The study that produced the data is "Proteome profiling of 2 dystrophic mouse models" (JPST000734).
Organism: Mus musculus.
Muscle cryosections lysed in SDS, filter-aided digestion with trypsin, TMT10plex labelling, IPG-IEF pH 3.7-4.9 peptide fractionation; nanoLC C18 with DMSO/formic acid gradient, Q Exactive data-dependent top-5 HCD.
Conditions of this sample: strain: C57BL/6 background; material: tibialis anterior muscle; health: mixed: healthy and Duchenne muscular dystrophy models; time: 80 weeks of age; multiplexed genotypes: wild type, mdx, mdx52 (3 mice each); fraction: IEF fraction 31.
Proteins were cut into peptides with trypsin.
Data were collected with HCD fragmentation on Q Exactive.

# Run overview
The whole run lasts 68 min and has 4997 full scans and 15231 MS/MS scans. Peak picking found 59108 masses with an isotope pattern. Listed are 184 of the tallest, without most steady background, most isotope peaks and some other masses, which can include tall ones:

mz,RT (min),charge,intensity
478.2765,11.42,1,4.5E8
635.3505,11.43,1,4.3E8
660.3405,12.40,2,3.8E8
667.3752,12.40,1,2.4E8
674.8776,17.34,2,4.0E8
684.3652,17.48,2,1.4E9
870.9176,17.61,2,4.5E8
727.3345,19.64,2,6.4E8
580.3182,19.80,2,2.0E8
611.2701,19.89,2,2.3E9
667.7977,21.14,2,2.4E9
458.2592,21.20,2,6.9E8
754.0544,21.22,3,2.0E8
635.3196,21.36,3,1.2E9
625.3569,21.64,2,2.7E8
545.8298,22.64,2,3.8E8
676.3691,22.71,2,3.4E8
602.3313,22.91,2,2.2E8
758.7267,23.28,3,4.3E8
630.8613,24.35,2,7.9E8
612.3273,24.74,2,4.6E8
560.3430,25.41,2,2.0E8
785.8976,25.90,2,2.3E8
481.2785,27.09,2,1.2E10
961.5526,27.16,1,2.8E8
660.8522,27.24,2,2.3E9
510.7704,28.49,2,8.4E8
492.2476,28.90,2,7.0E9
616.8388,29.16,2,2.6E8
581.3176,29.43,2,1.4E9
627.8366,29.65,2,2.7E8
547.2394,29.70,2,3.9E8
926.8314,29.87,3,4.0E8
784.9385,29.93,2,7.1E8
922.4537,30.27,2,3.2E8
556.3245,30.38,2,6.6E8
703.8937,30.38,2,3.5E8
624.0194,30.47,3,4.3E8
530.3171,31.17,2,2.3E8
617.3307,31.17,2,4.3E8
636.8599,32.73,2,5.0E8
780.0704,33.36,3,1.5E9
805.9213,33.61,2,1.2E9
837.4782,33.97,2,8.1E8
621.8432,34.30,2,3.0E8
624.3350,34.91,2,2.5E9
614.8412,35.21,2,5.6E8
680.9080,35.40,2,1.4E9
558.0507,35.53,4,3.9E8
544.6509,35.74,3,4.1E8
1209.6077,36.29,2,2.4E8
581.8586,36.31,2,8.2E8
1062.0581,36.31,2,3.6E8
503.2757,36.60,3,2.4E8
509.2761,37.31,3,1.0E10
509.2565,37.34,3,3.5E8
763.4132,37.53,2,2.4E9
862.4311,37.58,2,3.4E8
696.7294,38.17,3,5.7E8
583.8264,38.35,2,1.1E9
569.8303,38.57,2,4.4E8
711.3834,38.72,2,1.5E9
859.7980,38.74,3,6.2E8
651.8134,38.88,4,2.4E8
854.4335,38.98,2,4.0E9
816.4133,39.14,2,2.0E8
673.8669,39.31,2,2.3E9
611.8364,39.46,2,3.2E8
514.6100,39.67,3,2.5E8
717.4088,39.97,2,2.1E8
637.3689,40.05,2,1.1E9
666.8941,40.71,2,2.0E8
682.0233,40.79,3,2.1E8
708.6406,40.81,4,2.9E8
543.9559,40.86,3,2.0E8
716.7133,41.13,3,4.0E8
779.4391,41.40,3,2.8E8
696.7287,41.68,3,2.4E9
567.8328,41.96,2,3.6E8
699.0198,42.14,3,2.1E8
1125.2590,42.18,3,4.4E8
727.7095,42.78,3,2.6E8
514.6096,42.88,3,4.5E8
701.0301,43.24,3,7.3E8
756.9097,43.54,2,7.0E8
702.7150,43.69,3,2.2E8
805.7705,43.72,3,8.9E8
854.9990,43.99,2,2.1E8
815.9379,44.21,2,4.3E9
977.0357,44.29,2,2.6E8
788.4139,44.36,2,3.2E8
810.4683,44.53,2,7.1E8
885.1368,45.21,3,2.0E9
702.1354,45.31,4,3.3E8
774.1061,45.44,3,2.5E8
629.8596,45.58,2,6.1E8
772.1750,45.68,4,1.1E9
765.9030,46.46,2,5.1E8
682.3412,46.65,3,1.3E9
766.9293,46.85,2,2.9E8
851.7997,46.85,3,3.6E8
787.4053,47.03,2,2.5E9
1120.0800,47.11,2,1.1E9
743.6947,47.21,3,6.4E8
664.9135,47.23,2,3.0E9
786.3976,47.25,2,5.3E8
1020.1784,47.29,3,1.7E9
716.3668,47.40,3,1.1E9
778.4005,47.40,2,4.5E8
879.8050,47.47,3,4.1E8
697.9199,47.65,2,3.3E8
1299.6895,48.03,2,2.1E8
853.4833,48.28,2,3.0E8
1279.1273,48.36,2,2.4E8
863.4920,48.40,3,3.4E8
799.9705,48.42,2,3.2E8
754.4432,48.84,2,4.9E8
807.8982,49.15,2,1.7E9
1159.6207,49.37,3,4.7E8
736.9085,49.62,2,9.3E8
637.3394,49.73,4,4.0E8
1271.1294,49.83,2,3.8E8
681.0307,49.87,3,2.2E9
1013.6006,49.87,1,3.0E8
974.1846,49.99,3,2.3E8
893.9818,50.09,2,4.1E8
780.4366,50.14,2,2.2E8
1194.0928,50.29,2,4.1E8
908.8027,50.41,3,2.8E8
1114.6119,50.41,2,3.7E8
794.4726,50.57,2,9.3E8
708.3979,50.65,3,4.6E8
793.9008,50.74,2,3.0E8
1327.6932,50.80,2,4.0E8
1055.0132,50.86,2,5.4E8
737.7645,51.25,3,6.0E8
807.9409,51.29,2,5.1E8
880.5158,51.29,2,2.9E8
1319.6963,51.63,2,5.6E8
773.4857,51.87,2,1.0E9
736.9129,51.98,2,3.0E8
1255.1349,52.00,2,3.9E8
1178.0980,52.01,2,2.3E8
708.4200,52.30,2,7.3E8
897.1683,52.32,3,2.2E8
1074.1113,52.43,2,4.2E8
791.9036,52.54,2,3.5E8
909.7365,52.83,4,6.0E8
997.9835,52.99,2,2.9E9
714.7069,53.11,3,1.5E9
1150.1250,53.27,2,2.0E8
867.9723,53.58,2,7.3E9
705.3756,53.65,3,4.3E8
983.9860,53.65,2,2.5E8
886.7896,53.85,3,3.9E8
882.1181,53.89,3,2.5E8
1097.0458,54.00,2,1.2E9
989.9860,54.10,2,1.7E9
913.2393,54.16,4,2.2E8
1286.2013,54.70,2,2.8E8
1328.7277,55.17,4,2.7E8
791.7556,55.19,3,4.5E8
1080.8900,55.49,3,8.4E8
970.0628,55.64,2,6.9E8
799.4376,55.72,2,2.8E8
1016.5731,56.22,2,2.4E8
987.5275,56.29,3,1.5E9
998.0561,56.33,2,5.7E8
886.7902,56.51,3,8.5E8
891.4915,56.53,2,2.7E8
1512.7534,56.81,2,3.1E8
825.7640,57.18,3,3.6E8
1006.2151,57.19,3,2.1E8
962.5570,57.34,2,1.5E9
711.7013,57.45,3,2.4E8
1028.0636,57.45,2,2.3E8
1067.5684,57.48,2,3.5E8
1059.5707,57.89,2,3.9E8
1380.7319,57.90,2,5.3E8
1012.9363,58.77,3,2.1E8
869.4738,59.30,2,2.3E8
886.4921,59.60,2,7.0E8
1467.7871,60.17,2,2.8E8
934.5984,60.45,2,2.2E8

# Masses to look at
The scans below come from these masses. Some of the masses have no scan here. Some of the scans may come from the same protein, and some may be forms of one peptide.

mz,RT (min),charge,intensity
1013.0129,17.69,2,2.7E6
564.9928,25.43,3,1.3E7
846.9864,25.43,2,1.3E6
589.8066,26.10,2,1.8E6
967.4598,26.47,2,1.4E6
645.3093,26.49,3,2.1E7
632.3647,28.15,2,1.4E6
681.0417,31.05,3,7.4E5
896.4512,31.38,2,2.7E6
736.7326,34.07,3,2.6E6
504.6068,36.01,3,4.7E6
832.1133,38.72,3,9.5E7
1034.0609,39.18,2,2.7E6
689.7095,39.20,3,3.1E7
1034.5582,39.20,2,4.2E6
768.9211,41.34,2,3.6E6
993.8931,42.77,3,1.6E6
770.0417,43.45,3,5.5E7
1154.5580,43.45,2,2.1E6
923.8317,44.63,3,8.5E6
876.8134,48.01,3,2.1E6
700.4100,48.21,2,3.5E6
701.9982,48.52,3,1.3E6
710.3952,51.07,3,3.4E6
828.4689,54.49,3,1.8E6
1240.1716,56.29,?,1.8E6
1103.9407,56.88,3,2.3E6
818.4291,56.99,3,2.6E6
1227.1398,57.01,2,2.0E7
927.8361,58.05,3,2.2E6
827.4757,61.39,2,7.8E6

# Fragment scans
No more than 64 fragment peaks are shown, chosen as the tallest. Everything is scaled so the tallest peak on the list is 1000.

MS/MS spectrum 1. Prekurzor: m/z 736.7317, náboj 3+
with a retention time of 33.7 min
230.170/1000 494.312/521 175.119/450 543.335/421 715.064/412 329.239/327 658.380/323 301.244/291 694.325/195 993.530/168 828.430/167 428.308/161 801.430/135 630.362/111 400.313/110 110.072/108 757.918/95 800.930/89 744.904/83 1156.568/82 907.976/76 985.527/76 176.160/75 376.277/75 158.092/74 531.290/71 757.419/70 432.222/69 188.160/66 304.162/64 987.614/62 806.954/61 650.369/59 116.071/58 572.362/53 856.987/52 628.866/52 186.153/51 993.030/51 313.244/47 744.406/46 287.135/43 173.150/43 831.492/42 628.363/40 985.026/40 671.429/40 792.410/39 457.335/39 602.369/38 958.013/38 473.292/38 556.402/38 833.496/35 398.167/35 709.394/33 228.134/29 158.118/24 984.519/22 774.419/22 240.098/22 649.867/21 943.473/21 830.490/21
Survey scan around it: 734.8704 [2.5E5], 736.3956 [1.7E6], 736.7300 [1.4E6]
Proposed peptide: [TMT6plex]-VVDSM[Oxidation]DNVDK[TMT6plex]VVQER isolated at M+1
Estimated confidence: 99%
Other contenders: none in contention
Interpreted peaks: 158.092 y1-NH3, 175.119 y1, 228.134 VQ internal, 230.170 tag ion, 287.135 y2-NH3, 301.244 a1, 304.162 y2, 329.239 b1, 400.313 a2, 428.308 b2, 432.222 y3, 457.335 K[TMT6plex]V internal, 473.292 DK[TMT6plex] internal, 494.312 y6++, 531.290 y4, 543.335 b3, 556.402 K[TMT6plex]VV internal, 572.362 VDK[TMT6plex] internal, 602.369 a4, 630.362 b4, 649.867 y9-NH3++, 650.369 y9-NH3++ iso1, 658.380 y9++, 671.429 VDK[TMT6plex]V internal, 715.064 prec-CH4SO+++, 828.430 b6-CH4SO, 987.614 y6, 1156.568 b9-CH4SO

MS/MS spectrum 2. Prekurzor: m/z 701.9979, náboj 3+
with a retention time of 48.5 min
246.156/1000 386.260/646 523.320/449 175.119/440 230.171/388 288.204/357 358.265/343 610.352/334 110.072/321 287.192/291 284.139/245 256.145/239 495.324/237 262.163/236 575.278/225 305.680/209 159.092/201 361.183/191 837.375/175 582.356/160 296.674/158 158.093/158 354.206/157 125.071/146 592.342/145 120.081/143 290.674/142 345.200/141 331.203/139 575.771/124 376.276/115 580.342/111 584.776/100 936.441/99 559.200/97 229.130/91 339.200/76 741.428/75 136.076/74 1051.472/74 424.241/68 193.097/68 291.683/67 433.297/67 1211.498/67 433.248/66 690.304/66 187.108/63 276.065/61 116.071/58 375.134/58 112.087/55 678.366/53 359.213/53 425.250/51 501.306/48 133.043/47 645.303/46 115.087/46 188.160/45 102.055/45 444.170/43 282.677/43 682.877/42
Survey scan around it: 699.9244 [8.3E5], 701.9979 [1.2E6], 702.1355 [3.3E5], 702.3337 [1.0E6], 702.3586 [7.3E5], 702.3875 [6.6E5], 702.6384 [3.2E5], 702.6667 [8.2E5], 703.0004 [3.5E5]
Proposed peptide: [TMT6plex]-GVHSPWC[Carbamidomethyl]DVFDVDDAR
Estimated confidence: 99%
Other contenders: none in contention
Interpreted peaks: 110.072 imm. H, 112.087 imm. R-NH3, 120.081 imm. F, 133.043 imm. C(cam), 158.093 y1-NH3, 159.092 imm. W, 175.119 y1, 229.130 y2-NH3, 230.171 tag ion, 246.156 y2, 256.145 PW-CO internal, 262.163 b3++, 276.065 C[Carbamidomethyl]D internal, 284.139 PW internal, 287.192 b1, 296.674 b4-H2O++, 305.680 b4++, 345.200 b5-H2O++, 354.206 b5++, 358.265 a2, 361.183 y3, 375.134 C[Carbamidomethyl]DV internal, 386.260 b2, 444.170 PWC[Carbamidomethyl] internal, 495.324 a3, 523.320 b3, 559.200 PWC[Carbamidomethyl]D internal, 575.278 y5, 575.771 b8-H2O++, 582.356 a4, 584.776 b8++, 592.342 b4-H2O, 610.352 b4, 690.304 y6, 837.375 y7, 936.441 y8, 1051.472 y9, 1211.498 y10

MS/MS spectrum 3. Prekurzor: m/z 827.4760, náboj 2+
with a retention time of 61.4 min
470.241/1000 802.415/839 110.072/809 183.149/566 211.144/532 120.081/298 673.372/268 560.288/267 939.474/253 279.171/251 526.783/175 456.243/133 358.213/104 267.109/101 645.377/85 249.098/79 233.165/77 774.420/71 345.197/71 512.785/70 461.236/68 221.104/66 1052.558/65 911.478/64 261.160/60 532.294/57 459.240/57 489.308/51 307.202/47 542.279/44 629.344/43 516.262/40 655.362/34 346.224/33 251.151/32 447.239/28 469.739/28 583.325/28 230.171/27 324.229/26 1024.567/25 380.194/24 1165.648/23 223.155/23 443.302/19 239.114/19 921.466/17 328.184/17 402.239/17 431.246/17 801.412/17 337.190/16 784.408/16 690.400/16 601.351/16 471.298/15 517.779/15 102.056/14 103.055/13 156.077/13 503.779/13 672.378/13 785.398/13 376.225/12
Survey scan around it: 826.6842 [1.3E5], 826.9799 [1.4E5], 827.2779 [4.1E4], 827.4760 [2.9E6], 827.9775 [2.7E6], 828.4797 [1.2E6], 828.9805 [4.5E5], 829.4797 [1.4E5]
Proposed peptide: [TMT6plex]-DNTIEHLLPLFL
Estimated confidence: 99%
Other contenders: none in contention
Interpreted peaks: 102.056 imm. E, 110.072 imm. H, 120.081 imm. F, 183.149 LP-CO internal, 211.144 LP internal, 223.155 HL-CO internal, 230.171 tag ion, 239.114 EH-CO internal, 249.098 EH-H2O internal, 251.151 HL internal, 261.160 y2-H2O, 267.109 EH internal, 279.171 y2, 324.229 LLP internal, 345.197 b1, 358.213 PLF internal, 380.194 IEH internal, 431.246 a2, 459.240 b2, 461.236 b6-H2O++, 470.241 b6++, 471.298 y4-H2O, 489.308 y4, 517.779 b7-H2O++, 526.783 b7++, 532.294 a3, 542.279 b3-H2O, 560.288 b3, 583.325 b8++, 645.377 a4, 655.362 b4-H2O, 673.372 b4, 774.420 a5, 784.408 b5-H2O, 802.415 b5, 911.478 a6, 921.466 b6-H2O, 939.474 b6, 1024.567 a7, 1052.558 b7, 1165.648 b8

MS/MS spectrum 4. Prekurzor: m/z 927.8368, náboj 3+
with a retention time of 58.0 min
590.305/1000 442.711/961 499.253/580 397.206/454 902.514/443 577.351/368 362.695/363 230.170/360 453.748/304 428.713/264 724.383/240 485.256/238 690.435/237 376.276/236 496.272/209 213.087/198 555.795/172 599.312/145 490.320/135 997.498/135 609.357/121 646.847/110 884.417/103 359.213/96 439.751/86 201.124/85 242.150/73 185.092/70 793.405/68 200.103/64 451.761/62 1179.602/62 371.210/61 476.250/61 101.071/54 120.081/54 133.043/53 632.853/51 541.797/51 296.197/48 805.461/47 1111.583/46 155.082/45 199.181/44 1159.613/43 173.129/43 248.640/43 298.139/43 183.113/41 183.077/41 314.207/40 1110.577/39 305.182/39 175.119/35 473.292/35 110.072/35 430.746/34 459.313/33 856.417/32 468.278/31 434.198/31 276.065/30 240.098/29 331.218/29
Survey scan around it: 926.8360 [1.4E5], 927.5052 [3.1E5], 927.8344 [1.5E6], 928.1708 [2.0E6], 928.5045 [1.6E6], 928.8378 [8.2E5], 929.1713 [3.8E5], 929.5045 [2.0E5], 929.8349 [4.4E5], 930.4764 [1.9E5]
Proposed peptide: [TMT6plex]-EHLDC[Carbamidomethyl]LLSLLQAGAEPDISNK[TMT6plex]
Estimated confidence: 99%
Other contenders: none in contention
Interpreted peaks: 101.071 imm. Q, 110.072 imm. H, 133.043 imm. C(cam), 173.129 LS-CO internal, 183.113 LS-H2O internal, 185.092 PD-CO internal, 200.103 QA internal, 201.124 LS internal, 213.087 PD internal, 230.170 tag ion, 242.150 LQ internal, 248.640 b2++, 276.065 DC[Carbamidomethyl] internal, 296.197 LLS-H2O internal, 298.139 AEP internal, 305.182 b3++, 314.207 LLS internal, 331.218 a1, 359.213 b1, 362.695 b4++, 376.276 y1, 442.711 b5++, 451.761 y6++, 468.278 a2, 473.292 y2-NH3, 490.320 y2, 496.272 b2, 499.253 b6++, 555.795 b7++, 577.351 y3, 590.305 b8-H2O++, 599.312 b8++, 609.357 b3, 646.847 b9-H2O++, 690.435 y4, 724.383 b4, 805.461 y5, 856.417 a5, 884.417 b5, 902.514 y6, 997.498 b6, 1110.577 b7, 1111.583 b7 iso1, 1159.613 y9, 1179.602 b8-H2O

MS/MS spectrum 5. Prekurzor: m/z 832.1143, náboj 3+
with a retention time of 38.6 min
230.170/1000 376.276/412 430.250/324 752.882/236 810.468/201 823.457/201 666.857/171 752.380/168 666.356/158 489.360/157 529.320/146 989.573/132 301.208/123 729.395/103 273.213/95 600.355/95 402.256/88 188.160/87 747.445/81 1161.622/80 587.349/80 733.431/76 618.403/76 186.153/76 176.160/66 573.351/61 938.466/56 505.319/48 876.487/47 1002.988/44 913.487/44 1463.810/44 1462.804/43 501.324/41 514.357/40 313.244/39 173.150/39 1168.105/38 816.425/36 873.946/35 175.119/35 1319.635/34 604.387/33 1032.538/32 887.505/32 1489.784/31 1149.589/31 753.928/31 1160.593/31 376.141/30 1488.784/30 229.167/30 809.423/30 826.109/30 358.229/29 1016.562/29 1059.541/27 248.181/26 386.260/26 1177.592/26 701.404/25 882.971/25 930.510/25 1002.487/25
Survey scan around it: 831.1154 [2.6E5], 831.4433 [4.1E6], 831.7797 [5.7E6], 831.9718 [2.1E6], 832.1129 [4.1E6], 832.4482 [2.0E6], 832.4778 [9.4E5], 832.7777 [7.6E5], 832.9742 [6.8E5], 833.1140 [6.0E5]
Proposed peptide: [TMT6plex]-AEVAESK[TMT6plex]C[Carbamidomethyl]GDLEEELK[TMT6plex]
Estimated confidence: 99%
Other contenders: none in contention
Interpreted peaks: 230.170 tag ion, 273.213 a1, 301.208 b1, 376.276 y1, 402.256 a2, 430.250 b2, 489.360 y2, 501.324 a3, 529.320 b3, 587.349 b7++, 600.355 b4, 618.403 y3, 701.404 a5, 729.395 b5, 747.445 y4, 816.425 b6, 826.109 prec-H2O+++, 876.487 y5, 989.573 y6, 1161.622 y8

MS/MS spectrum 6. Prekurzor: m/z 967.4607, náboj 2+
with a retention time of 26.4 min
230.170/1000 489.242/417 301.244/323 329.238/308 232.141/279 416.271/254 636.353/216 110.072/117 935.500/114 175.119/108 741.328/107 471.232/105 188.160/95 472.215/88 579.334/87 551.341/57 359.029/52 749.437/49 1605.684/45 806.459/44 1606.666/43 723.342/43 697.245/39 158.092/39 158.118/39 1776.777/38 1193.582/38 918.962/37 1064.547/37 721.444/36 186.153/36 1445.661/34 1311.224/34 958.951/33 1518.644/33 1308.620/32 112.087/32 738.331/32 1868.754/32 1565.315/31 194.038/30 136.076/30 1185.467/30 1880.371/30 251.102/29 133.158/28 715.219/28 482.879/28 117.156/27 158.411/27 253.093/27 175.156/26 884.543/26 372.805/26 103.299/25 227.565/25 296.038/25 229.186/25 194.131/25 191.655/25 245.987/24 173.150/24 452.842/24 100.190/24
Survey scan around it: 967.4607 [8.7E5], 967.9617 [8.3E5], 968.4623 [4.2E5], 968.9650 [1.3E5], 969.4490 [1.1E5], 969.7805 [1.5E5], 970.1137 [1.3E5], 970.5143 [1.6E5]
Proposed peptide: [TMT6plex]-VSYGIGEEEHDQEGR
Estimated confidence: 99%
Other contenders: none in contention
Interpreted peaks: 110.072 imm. H, 112.087 imm. R-NH3, 136.076 imm. Y, 158.092 y1-NH3, 175.119 y1, 230.170 tag ion, 232.141 y2, 251.102 SY internal, 253.093 HD internal, 301.244 a1, 329.238 b1, 416.271 b2, 471.232 y4-H2O, 472.215 y4-NH3, 489.242 y4, 551.341 a3, 579.334 b3, 636.353 b4, 721.444 a5, 723.342 b11++, 741.328 y6, 749.437 b5, 806.459 b6, 935.500 b7, 958.951 prec-NH3++, 1064.547 b8, 1185.467 y10, 1193.582 b9, 1445.661 b11, 1518.644 y13, 1605.684 y14

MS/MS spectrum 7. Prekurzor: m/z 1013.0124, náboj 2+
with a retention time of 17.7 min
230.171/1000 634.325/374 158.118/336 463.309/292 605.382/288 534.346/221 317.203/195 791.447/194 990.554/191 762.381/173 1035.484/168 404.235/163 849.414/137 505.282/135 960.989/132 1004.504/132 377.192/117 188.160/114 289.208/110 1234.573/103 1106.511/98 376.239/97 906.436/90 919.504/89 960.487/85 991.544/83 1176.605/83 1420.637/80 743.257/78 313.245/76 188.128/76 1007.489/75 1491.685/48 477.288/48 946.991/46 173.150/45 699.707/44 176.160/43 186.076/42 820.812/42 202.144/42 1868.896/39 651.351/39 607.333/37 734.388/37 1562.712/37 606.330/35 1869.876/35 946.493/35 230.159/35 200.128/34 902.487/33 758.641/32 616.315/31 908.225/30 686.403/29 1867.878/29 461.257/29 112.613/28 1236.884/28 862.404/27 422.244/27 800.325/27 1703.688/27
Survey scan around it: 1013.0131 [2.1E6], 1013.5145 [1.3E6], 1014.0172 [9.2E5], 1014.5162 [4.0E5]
Proposed peptide: [TMT6plex]-SSTEQSGEAQGEAAK[TMT6plex]S
Estimated confidence: 99%
Other contenders: none in contention
Interpreted peaks: 230.171 tag ion, 289.208 a1, 317.203 b1, 376.239 a2, 404.235 b2, 463.309 y2, 477.288 a3, 505.282 b3, 534.346 y3, 605.382 y4, 606.330 a4, 616.315 b4-H2O, 634.325 b4, 734.388 a5, 762.381 b5, 791.447 y6, 849.414 b6, 902.487 y7-NH3, 906.436 b7, 919.504 y7, 960.487 b15++, 960.989 b15++ iso1, 1004.504 prec-NH3++, 1007.489 a8, 1035.484 b8, 1106.511 b9, 1176.605 y10, 1234.573 b10, 1420.637 b12, 1491.685 b13, 1562.712 b14

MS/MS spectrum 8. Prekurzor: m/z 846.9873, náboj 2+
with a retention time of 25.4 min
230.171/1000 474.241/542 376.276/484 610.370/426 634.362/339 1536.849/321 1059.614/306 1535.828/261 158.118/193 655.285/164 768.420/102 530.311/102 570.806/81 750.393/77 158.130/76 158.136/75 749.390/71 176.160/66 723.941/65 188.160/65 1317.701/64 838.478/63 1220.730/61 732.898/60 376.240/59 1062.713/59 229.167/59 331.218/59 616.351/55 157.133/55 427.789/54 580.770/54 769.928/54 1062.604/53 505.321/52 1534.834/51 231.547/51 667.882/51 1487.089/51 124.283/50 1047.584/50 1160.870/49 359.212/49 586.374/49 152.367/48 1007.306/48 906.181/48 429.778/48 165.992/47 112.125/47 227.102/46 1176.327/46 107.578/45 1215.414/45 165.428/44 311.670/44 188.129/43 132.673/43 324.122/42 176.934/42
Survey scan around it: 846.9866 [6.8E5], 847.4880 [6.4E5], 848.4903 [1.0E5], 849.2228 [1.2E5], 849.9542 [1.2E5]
Proposed peptide: [TMT6plex]-EDIK[TMT6plex]DEEK[TMT6plex]
Estimated confidence: 98%
Other contenders: none in contention
Interpreted peaks: 230.171 tag ion, 331.218 a1, 359.212 b1, 376.276 y1, 474.241 b2, 505.321 y2, 530.311 b5++, 586.374 DIK[TMT6plex] internal, 610.370 y6++, 616.351 y3-H2O, 634.362 y3, 667.882 y7++, 749.390 y4, 838.478 prec-NH3++, 1059.614 b5, 1317.701 b7

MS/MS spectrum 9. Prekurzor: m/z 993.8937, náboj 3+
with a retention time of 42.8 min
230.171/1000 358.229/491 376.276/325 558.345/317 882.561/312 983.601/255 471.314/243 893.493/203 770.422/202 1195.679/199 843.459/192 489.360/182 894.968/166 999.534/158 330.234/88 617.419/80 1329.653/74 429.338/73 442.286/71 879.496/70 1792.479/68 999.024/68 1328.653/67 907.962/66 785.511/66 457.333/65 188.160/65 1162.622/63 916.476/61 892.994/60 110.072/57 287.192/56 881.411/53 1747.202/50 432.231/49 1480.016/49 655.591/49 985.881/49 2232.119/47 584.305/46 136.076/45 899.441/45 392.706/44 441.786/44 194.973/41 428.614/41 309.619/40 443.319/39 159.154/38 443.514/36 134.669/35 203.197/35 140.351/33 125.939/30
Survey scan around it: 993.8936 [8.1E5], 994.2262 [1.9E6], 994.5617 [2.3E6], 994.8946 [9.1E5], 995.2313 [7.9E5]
Proposed peptide: [TMT6plex]-GAISPDVESQDK[TMT6plex]VPDTPPAQLK[TMT6plex]
Estimated confidence: 99%
Other contenders: none in contention
Interpreted peaks: 230.171 tag ion, 287.192 b1, 330.234 a2, 358.229 b2, 376.276 y1, 429.338 K[TMT6plex]V-CO internal, 441.786 y6++, 443.319 a3, 457.333 K[TMT6plex]V internal, 471.314 b3, 489.360 y2, 558.345 b4, 617.419 y3, 770.422 b6, 785.511 y5, 843.459 b12++, 882.561 y6, 892.994 b13++, 983.601 y7, 1195.679 y9, 1328.653 b11, 1329.653 b11 iso1

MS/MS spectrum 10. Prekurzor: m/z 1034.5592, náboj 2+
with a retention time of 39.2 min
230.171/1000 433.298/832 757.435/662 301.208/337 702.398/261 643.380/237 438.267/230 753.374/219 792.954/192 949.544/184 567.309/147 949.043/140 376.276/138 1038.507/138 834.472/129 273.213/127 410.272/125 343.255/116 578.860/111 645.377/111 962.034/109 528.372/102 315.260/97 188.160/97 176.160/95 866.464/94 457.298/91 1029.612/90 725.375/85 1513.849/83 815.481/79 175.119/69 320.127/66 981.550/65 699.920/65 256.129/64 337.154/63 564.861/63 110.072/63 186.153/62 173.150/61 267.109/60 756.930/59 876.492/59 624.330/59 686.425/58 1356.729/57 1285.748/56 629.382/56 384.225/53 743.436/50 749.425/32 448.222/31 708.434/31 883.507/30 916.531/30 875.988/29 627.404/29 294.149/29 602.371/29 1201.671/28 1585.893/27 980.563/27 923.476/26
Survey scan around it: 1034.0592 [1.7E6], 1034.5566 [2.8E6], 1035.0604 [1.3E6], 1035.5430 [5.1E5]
Proposed peptide: [TMT6plex]-AHEGEIGDLTLGPDGK[TMT6plex] isolated at M+1
Estimated confidence: 99%
Other contenders: none in contention
Interpreted peaks: 110.072 imm. H, 230.171 tag ion, 273.213 a1, 301.208 b1, 376.276 y1, 410.272 a2, 433.298 y2, 438.267 b2, 567.309 b3, 624.330 b4, 645.377 y4, 702.398 y5, 725.375 a5, 753.374 b5, 815.481 y6, 866.464 b6, 916.531 y7, 923.476 b7, 1029.612 y8, 1038.507 b8, 1201.671 y10

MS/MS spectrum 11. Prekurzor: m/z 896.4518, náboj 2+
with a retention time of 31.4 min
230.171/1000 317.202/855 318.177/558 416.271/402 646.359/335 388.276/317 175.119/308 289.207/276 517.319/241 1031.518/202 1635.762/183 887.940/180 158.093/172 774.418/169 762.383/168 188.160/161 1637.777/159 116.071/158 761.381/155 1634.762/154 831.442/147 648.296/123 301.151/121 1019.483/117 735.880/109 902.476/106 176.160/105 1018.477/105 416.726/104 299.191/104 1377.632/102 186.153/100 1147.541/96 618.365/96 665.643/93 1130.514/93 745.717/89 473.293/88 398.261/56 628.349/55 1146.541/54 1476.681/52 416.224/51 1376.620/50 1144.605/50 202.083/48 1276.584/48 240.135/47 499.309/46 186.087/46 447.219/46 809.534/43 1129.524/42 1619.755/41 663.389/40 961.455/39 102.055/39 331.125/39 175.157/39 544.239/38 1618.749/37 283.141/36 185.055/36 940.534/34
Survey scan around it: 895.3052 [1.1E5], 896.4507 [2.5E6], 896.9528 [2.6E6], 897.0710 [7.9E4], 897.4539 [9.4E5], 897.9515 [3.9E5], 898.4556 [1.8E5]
Proposed peptide: [TMT6plex]-SVTEQGAELSNEE[Methyl]R
Estimated confidence: 90%
Other contenders: none in contention
Interpreted peaks: 102.055 imm. E, 158.093 y1-NH3, 175.119 y1, 186.087 QG internal, 202.083 SN internal, 230.171 tag ion, 289.207 a1, 301.151 y2-NH3, 317.202 b1, 318.177 y2, 331.125 SNE internal, 388.276 a2, 398.261 b2-H2O, 416.271 b2, 447.219 y3, 499.309 b3-H2O, 517.319 b3, 544.239 y4-NH3, 618.365 a4, 628.349 b4-H2O, 646.359 b4, 648.296 y5, 761.381 y6, 774.418 b5, 831.442 b6, 887.940 prec-NH3++, 902.476 b7, 961.455 y8, 1018.477 y9, 1019.483 y9 iso1, 1031.518 b8, 1129.524 y10-NH3, 1144.605 b9, 1146.541 y10, 1376.620 y12

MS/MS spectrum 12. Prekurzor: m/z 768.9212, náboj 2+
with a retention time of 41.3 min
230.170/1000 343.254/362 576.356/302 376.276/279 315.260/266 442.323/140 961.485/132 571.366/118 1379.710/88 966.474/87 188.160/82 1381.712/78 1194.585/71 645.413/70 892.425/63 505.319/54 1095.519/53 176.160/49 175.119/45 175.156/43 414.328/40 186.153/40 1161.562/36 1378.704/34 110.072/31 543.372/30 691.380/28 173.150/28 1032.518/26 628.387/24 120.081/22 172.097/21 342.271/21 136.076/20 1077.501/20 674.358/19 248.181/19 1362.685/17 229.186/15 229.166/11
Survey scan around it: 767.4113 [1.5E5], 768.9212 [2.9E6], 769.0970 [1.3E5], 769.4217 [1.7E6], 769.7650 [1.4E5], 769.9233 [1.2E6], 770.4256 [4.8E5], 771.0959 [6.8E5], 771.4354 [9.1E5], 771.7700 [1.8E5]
Proposed peptide: [TMT6plex]-IVEGW[Dioxidation]DAEK[TMT6plex]
Estimated confidence: 90%
Other contenders: none in contention
Interpreted peaks: 230.170 tag ion, 315.260 a1, 343.254 b1, 376.276 y1, 414.328 a2, 442.323 b2, 505.319 y2, 543.372 a3, 571.366 b3, 576.356 y3, 628.387 b4, 674.358 y4-NH3, 691.380 y4, 892.425 y5-NH3, 961.485 b6, 966.474 y6, 1032.518 b7, 1077.501 y7-H2O, 1095.519 y7, 1161.562 b8, 1194.585 y8

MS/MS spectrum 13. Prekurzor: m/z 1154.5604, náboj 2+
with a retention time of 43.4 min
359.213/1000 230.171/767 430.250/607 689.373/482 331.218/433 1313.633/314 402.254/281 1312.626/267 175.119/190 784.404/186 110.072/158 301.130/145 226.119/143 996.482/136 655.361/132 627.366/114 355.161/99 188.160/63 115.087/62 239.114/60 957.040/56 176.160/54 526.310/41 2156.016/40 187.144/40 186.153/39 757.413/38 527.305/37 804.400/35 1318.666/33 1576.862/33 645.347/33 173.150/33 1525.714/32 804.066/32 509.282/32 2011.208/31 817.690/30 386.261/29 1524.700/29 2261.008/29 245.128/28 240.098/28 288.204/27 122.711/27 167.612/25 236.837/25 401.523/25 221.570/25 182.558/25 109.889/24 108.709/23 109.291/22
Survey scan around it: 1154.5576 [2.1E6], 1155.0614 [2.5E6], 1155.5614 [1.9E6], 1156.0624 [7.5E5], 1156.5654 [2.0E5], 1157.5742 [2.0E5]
Proposed peptide: [TMT6plex]-EAPQEPDPFTYDYHTLR
Estimated confidence: 99%
Other contenders: none in contention
Interpreted peaks: 110.072 imm. H, 175.119 y1, 226.119 PQ internal, 230.171 tag ion, 239.114 HT internal, 245.128 PF internal, 288.204 y2, 301.130 YH internal, 331.218 a1, 355.161 PQE internal, 359.213 b1, 402.254 a2, 430.250 b2, 526.310 y4, 527.305 b3, 627.366 a4, 655.361 b4, 689.373 y5, 784.404 b5, 804.400 y6, 996.482 b7, 1312.626 y10, 1313.633 y10 iso1, 1524.700 y12, 1525.714 y12 iso1

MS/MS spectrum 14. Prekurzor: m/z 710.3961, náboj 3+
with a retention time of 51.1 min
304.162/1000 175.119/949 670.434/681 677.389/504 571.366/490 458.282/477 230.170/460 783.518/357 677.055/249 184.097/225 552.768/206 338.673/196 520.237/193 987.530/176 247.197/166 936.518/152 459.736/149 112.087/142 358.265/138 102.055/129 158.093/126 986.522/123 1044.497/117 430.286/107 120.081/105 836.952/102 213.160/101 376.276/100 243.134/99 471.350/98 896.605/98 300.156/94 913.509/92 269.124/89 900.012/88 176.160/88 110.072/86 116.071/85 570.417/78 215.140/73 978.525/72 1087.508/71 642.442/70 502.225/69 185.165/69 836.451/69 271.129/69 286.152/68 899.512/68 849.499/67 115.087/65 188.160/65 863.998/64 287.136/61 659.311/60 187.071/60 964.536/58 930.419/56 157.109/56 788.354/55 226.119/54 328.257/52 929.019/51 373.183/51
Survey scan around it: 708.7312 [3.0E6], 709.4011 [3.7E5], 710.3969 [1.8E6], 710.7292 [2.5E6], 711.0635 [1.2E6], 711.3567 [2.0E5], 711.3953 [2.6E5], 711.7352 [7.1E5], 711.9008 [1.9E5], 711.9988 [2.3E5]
Proposed peptide: [TMT6plex]-K[Succinyl]LVILEGELERSEER
Estimated confidence: 90%
Other contenders: none in contention
Interpreted peaks: 102.055 imm. E, 112.087 imm. R-NH3, 157.109 y1-H2O, 158.093 y1-NH3, 175.119 y1, 185.165 LV-CO internal, 187.071 EG internal, 213.160 LV internal, 215.140 LE-CO internal, 230.170 tag ion, 243.134 LE internal, 286.152 y2-H2O, 287.136 y2-NH3, 300.156 LEG internal, 304.162 y2, 338.673 y5++, 373.183 ERS internal, 430.286 a1, 458.282 b1, 459.736 y7++, 502.225 y4-H2O, 520.237 y4, 552.768 y9++, 571.366 b2, 642.442 a3, 659.311 y5-NH3, 670.434 b3, 783.518 b4, 788.354 y6-NH3, 836.451 y14++, 836.952 y14++ iso1, 896.605 b5, 913.509 b13++, 1087.508 y9-NH3

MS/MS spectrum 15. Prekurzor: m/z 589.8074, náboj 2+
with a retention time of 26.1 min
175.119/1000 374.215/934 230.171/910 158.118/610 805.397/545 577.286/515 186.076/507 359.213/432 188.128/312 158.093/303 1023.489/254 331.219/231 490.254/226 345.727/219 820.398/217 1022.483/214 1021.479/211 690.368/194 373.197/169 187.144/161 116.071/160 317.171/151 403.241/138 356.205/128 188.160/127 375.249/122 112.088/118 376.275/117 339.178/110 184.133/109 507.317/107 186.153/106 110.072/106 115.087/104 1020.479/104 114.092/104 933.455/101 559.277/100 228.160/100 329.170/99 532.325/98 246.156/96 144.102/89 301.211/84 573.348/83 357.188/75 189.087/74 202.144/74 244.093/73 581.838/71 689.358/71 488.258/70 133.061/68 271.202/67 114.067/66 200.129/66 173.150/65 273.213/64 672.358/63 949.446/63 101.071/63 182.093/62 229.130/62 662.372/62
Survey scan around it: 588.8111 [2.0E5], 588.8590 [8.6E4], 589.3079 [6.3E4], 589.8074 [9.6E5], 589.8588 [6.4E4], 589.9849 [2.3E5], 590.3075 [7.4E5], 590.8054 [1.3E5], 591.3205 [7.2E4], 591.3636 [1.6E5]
Proposed peptide: [TMT6plex]-EMSIDQAR
Estimated confidence: 99%
Other contenders: none in contention
Interpreted peaks: 101.071 imm. Q, 112.088 imm. R-NH3, 158.093 y1-NH3, 175.119 y1, 229.130 y2-NH3, 230.171 tag ion, 244.093 DQ internal, 246.156 y2, 331.219 a1, 356.205 y3-H2O, 357.188 y3-NH3, 359.213 b1, 374.215 y3, 490.254 b2, 559.277 b3-H2O, 577.286 b3, 662.372 a4, 672.358 b4-H2O, 689.358 y6, 690.368 b4, 805.397 b5, 820.398 y7, 933.455 b6

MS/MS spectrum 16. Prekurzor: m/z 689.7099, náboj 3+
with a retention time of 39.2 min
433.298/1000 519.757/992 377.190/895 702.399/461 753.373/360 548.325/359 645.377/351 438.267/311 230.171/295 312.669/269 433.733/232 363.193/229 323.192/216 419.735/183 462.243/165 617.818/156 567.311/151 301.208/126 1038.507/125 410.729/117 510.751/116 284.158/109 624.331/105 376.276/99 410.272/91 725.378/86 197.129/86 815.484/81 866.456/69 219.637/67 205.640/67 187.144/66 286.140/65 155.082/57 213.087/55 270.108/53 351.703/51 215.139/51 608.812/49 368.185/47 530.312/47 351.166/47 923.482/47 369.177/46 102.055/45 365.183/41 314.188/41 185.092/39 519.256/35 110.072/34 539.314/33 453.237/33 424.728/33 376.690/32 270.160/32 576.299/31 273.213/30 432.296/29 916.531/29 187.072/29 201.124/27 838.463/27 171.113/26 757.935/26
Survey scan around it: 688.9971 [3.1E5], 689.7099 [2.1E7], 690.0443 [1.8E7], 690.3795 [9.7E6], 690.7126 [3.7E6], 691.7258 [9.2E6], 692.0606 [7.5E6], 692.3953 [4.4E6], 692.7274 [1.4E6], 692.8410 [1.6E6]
Proposed peptide: [TMT6plex]-AHEGEIGDLTLGPDGK[TMT6plex]
Estimated confidence: 99%
Other contenders: none in contention
Interpreted peaks: 102.055 imm. E, 110.072 imm. H, 155.082 GP internal, 171.113 IG internal, 185.092 PD-CO internal, 187.072 EG internal, 187.144 LT-CO internal, 197.129 LT-H2O internal, 213.087 PD internal, 215.139 LT internal, 219.637 b2++, 230.171 tag ion, 270.108 GPD internal, 273.213 a1, 284.158 b3++, 286.140 IGD internal, 301.208 b1, 312.669 b4++, 314.188 y4-H2O++, 323.192 y4++, 351.703 y5++, 368.185 b5-H2O++, 376.276 y1, 377.190 b5++, 410.272 a2, 424.728 b6-H2O++, 433.298 y2, 433.733 b6++, 438.267 b2, 453.237 b7-H2O++, 462.243 b7++, 510.751 b8-H2O++, 519.757 b8++, 530.312 y3-H2O, 539.314 a3, 548.325 y3, 567.311 b3, 576.299 b9++, 617.818 b10-H2O++, 624.331 b4, 645.377 y4, 702.399 y5, 725.378 a5, 753.373 b5, 815.484 y6, 838.463 a6, 866.456 b6, 916.531 y7, 923.482 b7, 1038.507 b8

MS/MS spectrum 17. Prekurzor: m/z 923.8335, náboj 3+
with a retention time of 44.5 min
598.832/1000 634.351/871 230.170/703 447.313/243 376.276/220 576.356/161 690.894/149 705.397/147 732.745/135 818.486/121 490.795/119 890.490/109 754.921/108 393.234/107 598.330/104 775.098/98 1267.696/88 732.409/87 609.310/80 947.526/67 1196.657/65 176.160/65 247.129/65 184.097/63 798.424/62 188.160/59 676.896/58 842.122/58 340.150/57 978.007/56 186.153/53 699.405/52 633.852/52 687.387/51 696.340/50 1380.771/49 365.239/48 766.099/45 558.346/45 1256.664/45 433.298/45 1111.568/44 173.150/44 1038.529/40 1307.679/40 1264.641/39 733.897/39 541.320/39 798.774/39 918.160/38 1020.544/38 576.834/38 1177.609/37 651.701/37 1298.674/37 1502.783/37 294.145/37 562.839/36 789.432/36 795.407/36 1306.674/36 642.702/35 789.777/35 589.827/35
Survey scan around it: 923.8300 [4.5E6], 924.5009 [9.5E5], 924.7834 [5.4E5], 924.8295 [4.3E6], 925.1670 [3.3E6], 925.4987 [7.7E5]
Proposed peptide: [TMT6plex]-YSESVK[TMT6plex]DAQEK[Succinyl]LEQAEK[TMT6plex]
Estimated confidence: 80%
Other contenders: none in contention
Interpreted peaks: 230.170 tag ion, 365.239 a1, 376.276 y1, 393.234 b1, 558.346 y3-H2O, 576.356 y3, 576.834 b6++, 609.310 b3, 634.351 b7++, 687.387 y4-NH3, 696.340 b4, 733.897 b9++, 795.407 b5, 798.424 b10++, 918.160 prec-NH3+++, 1267.696 b7, 1502.783 y10

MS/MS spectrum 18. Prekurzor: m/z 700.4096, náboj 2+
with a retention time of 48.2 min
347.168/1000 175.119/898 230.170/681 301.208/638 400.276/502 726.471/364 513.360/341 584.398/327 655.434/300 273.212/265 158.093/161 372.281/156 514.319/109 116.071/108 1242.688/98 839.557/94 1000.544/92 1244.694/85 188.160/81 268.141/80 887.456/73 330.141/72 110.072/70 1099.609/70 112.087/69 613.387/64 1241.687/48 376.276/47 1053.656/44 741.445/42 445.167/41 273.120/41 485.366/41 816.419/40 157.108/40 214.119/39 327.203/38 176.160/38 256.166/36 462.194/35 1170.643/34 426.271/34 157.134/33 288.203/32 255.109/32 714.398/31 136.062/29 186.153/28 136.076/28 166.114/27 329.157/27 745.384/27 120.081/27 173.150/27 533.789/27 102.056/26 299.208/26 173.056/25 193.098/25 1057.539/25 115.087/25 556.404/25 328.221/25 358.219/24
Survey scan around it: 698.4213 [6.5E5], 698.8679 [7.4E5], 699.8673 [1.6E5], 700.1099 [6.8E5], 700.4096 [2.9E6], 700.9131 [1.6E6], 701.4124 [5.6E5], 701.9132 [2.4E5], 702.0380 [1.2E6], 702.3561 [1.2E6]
Proposed peptide: [TMT6plex]-AVLAAAIVDGDR
Estimated confidence: 99%
Other contenders: none in contention
Interpreted peaks: 112.087 imm. R-NH3, 157.108 y1-H2O, 158.093 y1-NH3, 173.056 DG internal, 175.119 y1, 214.119 AAA internal, 230.170 tag ion, 256.166 LAA internal, 273.120 y2-NH3, 273.212 a1, 301.208 b1, 327.203 LAAA internal, 329.157 y3-H2O, 330.141 y3-NH3, 347.168 y3, 372.281 a2, 400.276 b2, 445.167 y4-NH3, 462.194 y4, 485.366 a3, 513.360 b3, 556.404 a4, 584.398 b4, 655.434 b5, 726.471 b6, 745.384 y7, 816.419 y8, 839.557 b7, 887.456 y9, 1000.544 y10, 1053.656 b9, 1099.609 y11

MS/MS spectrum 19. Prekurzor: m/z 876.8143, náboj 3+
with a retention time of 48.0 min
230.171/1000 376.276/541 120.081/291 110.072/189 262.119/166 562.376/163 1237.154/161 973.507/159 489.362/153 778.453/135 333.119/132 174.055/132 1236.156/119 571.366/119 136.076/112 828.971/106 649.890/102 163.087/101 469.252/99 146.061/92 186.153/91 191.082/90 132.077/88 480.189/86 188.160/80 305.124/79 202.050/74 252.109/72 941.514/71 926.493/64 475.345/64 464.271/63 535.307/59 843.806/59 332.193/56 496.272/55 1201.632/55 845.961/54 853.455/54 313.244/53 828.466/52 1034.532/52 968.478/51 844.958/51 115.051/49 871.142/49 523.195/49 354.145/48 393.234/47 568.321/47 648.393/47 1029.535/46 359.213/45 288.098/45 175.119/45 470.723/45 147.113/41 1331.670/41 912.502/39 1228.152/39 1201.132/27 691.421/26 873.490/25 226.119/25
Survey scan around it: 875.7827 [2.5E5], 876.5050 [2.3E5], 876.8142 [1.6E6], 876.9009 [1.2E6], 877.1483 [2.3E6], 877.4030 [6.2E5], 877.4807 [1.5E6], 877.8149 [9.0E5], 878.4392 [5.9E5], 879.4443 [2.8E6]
Proposed peptide: [TMT6plex]-LK[Succinyl]GTEDEVEK[TMT6plex]YSESVK[TMT6plex]
Estimated confidence: 90%
Other contenders: none in contention
Interpreted peaks: 136.076 imm. Y, 230.171 tag ion, 376.276 y1, 475.345 y2, 562.376 y3, 571.366 b2, 649.890 y7++, 691.421 y4, 778.453 y5, 828.466 y10++, 871.142 prec-NH3+++, 941.514 y6, 973.507 b6, 1029.535 y14++

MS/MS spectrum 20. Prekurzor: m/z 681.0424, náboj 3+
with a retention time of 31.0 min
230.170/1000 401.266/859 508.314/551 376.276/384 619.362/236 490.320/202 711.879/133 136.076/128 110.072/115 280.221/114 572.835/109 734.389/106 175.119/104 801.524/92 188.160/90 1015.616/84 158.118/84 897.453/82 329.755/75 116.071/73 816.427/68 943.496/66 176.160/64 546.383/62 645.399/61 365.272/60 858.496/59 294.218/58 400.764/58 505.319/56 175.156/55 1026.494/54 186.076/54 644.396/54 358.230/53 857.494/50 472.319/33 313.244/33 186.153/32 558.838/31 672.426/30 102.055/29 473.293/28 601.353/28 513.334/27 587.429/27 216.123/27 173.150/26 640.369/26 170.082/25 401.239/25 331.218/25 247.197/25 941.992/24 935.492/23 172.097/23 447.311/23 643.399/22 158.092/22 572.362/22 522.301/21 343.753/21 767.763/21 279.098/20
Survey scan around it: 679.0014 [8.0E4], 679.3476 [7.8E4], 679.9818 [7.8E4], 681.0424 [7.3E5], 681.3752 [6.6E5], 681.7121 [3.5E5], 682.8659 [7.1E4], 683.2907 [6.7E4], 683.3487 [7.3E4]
Proposed peptide: [TMT6plex]-K[TMT6plex]VDVDEYDENK[TMT6plex]
Estimated confidence: 99%
Other contenders: none in contention
Interpreted peaks: 102.055 imm. E, 136.076 imm. Y, 230.170 tag ion, 279.098 YD internal, 294.218 b1++, 343.753 b2++, 376.276 y1, 401.266 b3++, 473.293 y2-NH3, 490.320 y2, 508.314 b5++, 572.835 b6++, 587.429 b1, 601.353 y3-H2O, 619.362 y3, 711.879 b8++, 734.389 y4, 801.524 b3, 897.453 y5, 1015.616 b5, 1026.494 y6

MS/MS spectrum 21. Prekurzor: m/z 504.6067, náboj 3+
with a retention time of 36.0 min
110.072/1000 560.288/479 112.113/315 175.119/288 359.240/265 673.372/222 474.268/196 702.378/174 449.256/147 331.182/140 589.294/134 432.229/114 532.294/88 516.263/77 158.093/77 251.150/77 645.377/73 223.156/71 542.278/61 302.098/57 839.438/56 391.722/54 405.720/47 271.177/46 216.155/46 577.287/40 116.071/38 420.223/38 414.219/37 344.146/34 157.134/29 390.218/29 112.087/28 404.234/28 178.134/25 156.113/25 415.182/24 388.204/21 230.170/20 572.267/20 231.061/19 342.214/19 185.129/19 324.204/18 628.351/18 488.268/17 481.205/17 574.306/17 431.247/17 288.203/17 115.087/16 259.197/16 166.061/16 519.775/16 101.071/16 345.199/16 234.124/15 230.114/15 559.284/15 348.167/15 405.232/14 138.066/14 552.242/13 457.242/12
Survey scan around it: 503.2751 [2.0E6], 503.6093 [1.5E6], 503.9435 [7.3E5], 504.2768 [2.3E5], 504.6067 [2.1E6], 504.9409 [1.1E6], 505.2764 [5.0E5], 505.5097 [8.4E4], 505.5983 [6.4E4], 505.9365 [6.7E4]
Proposed peptide: [TMT6plex]-DTQVHLDDALR
Estimated confidence: 75%
Other contenders: none in contention
Interpreted peaks: 101.071 imm. Q, 110.072 imm. H, 112.087 imm. R-NH3, 157.134 AL-CO internal, 158.093 y1-NH3, 175.119 y1, 185.129 AL internal, 223.156 HL-CO internal, 230.114 TQ internal, 230.170 tag ion, 231.061 DD internal, 251.150 HL internal, 271.177 y2-NH3, 288.203 y2, 302.098 DDA internal, 342.214 y3-NH3, 344.146 LDD internal, 345.199 b1, 359.240 y3, 405.720 b5++, 415.182 LDDA internal, 420.223 y7++, 457.242 y4-NH3, 474.268 y4, 481.205 HLDD internal, 519.775 b7++, 572.267 y5-NH3, 574.306 b3, 577.287 b8++, 589.294 y5, 645.377 a4, 673.372 b4, 702.378 y6, 839.438 y7

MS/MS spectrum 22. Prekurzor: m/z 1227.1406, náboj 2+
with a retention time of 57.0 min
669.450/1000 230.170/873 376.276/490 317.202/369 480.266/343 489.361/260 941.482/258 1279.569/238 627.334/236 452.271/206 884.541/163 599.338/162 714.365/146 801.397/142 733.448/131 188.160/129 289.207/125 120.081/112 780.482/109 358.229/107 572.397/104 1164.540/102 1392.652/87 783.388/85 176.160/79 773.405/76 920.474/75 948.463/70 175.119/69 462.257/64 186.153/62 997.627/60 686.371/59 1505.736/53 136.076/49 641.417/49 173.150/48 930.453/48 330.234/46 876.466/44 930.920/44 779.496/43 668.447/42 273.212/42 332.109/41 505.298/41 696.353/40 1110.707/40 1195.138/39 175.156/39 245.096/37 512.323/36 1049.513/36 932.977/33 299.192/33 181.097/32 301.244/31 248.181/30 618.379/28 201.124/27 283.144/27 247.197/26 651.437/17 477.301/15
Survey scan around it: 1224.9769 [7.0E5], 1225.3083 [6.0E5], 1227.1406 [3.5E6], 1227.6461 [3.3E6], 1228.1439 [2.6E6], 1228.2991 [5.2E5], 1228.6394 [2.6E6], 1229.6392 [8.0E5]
Proposed peptide: [TMT6plex]-SYFSSFTDDIISQPM[Oxidation]LK[TMT6plex]
Estimated confidence: 99%
Other contenders: none in contention
Interpreted peaks: 120.081 imm. F, 136.076 imm. Y, 201.124 IS internal, 230.170 tag ion, 245.096 PM[Oxidation] internal, 289.207 a1, 317.202 b1, 332.109 TDD internal, 376.276 y1, 452.271 a2, 462.257 b2-H2O, 480.266 b2, 489.361 y2, 572.397 y3-CH4SO, 599.338 a3, 627.334 b3, 669.450 y4-CH4SO, 686.371 a4, 696.353 b4-H2O, 714.365 b4, 733.448 y4, 773.405 a5, 783.388 b5-H2O, 801.397 b5, 884.541 y6-CH4SO, 920.474 a6, 930.453 b6-H2O, 948.463 b6, 997.627 y7-CH4SO, 1049.513 b7, 1110.707 y8-CH4SO, 1164.540 b8, 1195.138 prec-CH4SO++, 1279.569 b9, 1392.652 b10, 1505.736 b11

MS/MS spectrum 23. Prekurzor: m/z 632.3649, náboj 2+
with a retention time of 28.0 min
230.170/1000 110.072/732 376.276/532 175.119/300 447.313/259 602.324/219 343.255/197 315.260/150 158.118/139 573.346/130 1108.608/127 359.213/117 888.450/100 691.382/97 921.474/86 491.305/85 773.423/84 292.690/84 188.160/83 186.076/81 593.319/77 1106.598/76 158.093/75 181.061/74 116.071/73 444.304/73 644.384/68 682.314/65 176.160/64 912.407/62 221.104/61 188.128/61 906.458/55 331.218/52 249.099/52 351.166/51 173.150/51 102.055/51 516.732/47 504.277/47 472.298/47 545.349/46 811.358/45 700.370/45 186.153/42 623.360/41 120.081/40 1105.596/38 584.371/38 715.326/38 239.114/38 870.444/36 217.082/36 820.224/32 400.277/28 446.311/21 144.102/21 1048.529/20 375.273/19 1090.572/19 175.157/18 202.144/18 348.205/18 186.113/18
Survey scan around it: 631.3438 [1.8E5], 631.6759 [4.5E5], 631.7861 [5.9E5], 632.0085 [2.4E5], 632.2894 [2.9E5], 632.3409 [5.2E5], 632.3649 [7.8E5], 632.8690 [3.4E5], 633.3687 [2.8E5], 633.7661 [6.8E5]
Proposed peptide: [TMT6plex]-LTEAEDK[TMT6plex]
Estimated confidence: 99%
Other contenders: none in contention
Interpreted peaks: 102.055 imm. E, 230.170 tag ion, 315.260 a1, 343.255 b1, 376.276 y1, 444.304 b2, 491.305 y2, 545.349 a3, 573.346 b3, 623.360 prec-H2O++, 644.384 b4, 691.382 y4, 773.423 b5, 870.444 b6-H2O, 888.450 b6, 921.474 y6

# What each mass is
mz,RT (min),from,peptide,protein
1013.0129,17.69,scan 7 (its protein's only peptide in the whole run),[TMT6plex]-SSTEQSGEAQGEAAK[TMT6plex]S,Pkia (rests on one peptide)
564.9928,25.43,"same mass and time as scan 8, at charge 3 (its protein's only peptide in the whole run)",[TMT6plex]-EDIK[TMT6plex]DEEK[TMT6plex],C5 (rests on one peptide)
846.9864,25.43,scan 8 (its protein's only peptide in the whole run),[TMT6plex]-EDIK[TMT6plex]DEEK[TMT6plex],C5 (rests on one peptide)
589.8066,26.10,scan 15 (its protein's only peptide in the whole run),[TMT6plex]-EMSIDQAR,Slc12a2 (rests on one peptide)
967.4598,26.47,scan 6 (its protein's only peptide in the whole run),[TMT6plex]-VSYGIGEEEHDQEGR,Apex1 (rests on one peptide)
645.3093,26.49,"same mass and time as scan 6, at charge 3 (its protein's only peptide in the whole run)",[TMT6plex]-VSYGIGEEEHDQEGR,Apex1 (rests on one peptide)
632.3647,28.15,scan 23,[TMT6plex]-LTEAEDK[TMT6plex],Rabep1
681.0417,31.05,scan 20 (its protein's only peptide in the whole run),[TMT6plex]-K[TMT6plex]VDVDEYDENK[TMT6plex],Arpc5 (rests on one peptide)
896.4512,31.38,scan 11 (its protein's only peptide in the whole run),[TMT6plex]-SVTEQGAELSNEE[Methyl]R,Ywhaz (rests on one peptide)
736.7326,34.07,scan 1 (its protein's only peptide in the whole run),[TMT6plex]-VVDSM[Oxidation]DNVDK[TMT6plex]VVQER isolated at M+1,Mrpl47 (rests on one peptide)
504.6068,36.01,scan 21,[TMT6plex]-DTQVHLDDALR (uncertain),-
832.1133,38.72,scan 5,[TMT6plex]-AEVAESK[TMT6plex]C[Carbamidomethyl]GDLEEELK[TMT6plex],Tpm2
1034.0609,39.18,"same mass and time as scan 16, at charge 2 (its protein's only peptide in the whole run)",[TMT6plex]-AHEGEIGDLTLGPDGK[TMT6plex],Preb (rests on one peptide)
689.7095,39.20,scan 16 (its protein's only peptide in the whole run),[TMT6plex]-AHEGEIGDLTLGPDGK[TMT6plex],Preb (rests on one peptide)
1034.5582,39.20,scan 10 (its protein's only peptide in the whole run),[TMT6plex]-AHEGEIGDLTLGPDGK[TMT6plex] isolated at M+1,Preb (rests on one peptide)
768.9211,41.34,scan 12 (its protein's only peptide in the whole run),[TMT6plex]-IVEGW[Dioxidation]DAEK[TMT6plex],F2 (rests on one peptide)
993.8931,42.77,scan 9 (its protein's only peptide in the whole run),[TMT6plex]-GAISPDVESQDK[TMT6plex]VPDTPPAQLK[TMT6plex],Fhod3 (rests on one peptide)
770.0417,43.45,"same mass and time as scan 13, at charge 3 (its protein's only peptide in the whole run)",[TMT6plex]-EAPQEPDPFTYDYHTLR,Fxyd1 (rests on one peptide)
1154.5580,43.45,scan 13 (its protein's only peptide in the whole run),[TMT6plex]-EAPQEPDPFTYDYHTLR,Fxyd1 (rests on one peptide)
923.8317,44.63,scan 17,[TMT6plex]-YSESVK[TMT6plex]DAQEK[Succinyl]LEQAEK[TMT6plex] (uncertain),"Tpm2, if the peptide is right"
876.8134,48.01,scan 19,[TMT6plex]-LK[Succinyl]GTEDEVEK[TMT6plex]YSESVK[TMT6plex],Tpm2
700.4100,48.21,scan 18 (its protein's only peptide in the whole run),[TMT6plex]-AVLAAAIVDGDR,Cdc42bpb (rests on one peptide)
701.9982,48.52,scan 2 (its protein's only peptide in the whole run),[TMT6plex]-GVHSPWC[Carbamidomethyl]DVFDVDDAR,Minpp1 (rests on one peptide)
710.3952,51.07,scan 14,[TMT6plex]-K[Succinyl]LVILEGELERSEER,Tpm2
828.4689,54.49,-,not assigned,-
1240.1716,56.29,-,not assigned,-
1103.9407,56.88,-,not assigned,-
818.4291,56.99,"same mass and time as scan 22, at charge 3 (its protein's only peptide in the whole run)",[TMT6plex]-SYFSSFTDDIISQPM[Oxidation]LK[TMT6plex],Tomm70 (rests on one peptide)
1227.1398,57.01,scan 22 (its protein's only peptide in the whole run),[TMT6plex]-SYFSSFTDDIISQPM[Oxidation]LK[TMT6plex],Tomm70 (rests on one peptide)
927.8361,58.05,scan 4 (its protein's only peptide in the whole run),[TMT6plex]-EHLDC[Carbamidomethyl]LLSLLQAGAEPDISNK[TMT6plex],Asb2 (rests on one peptide)
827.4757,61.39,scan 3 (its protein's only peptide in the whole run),[TMT6plex]-DNTIEHLLPLFL,Ppp2r1a (rests on one peptide)

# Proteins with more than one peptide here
- Scans 5, 14 and 19: 3 peptides of Tropomyosin beta chain (Tpm2, P58774). These scans cover residues 50-65 and 168-198 of its 284 residues. Scan 17 may belong here too.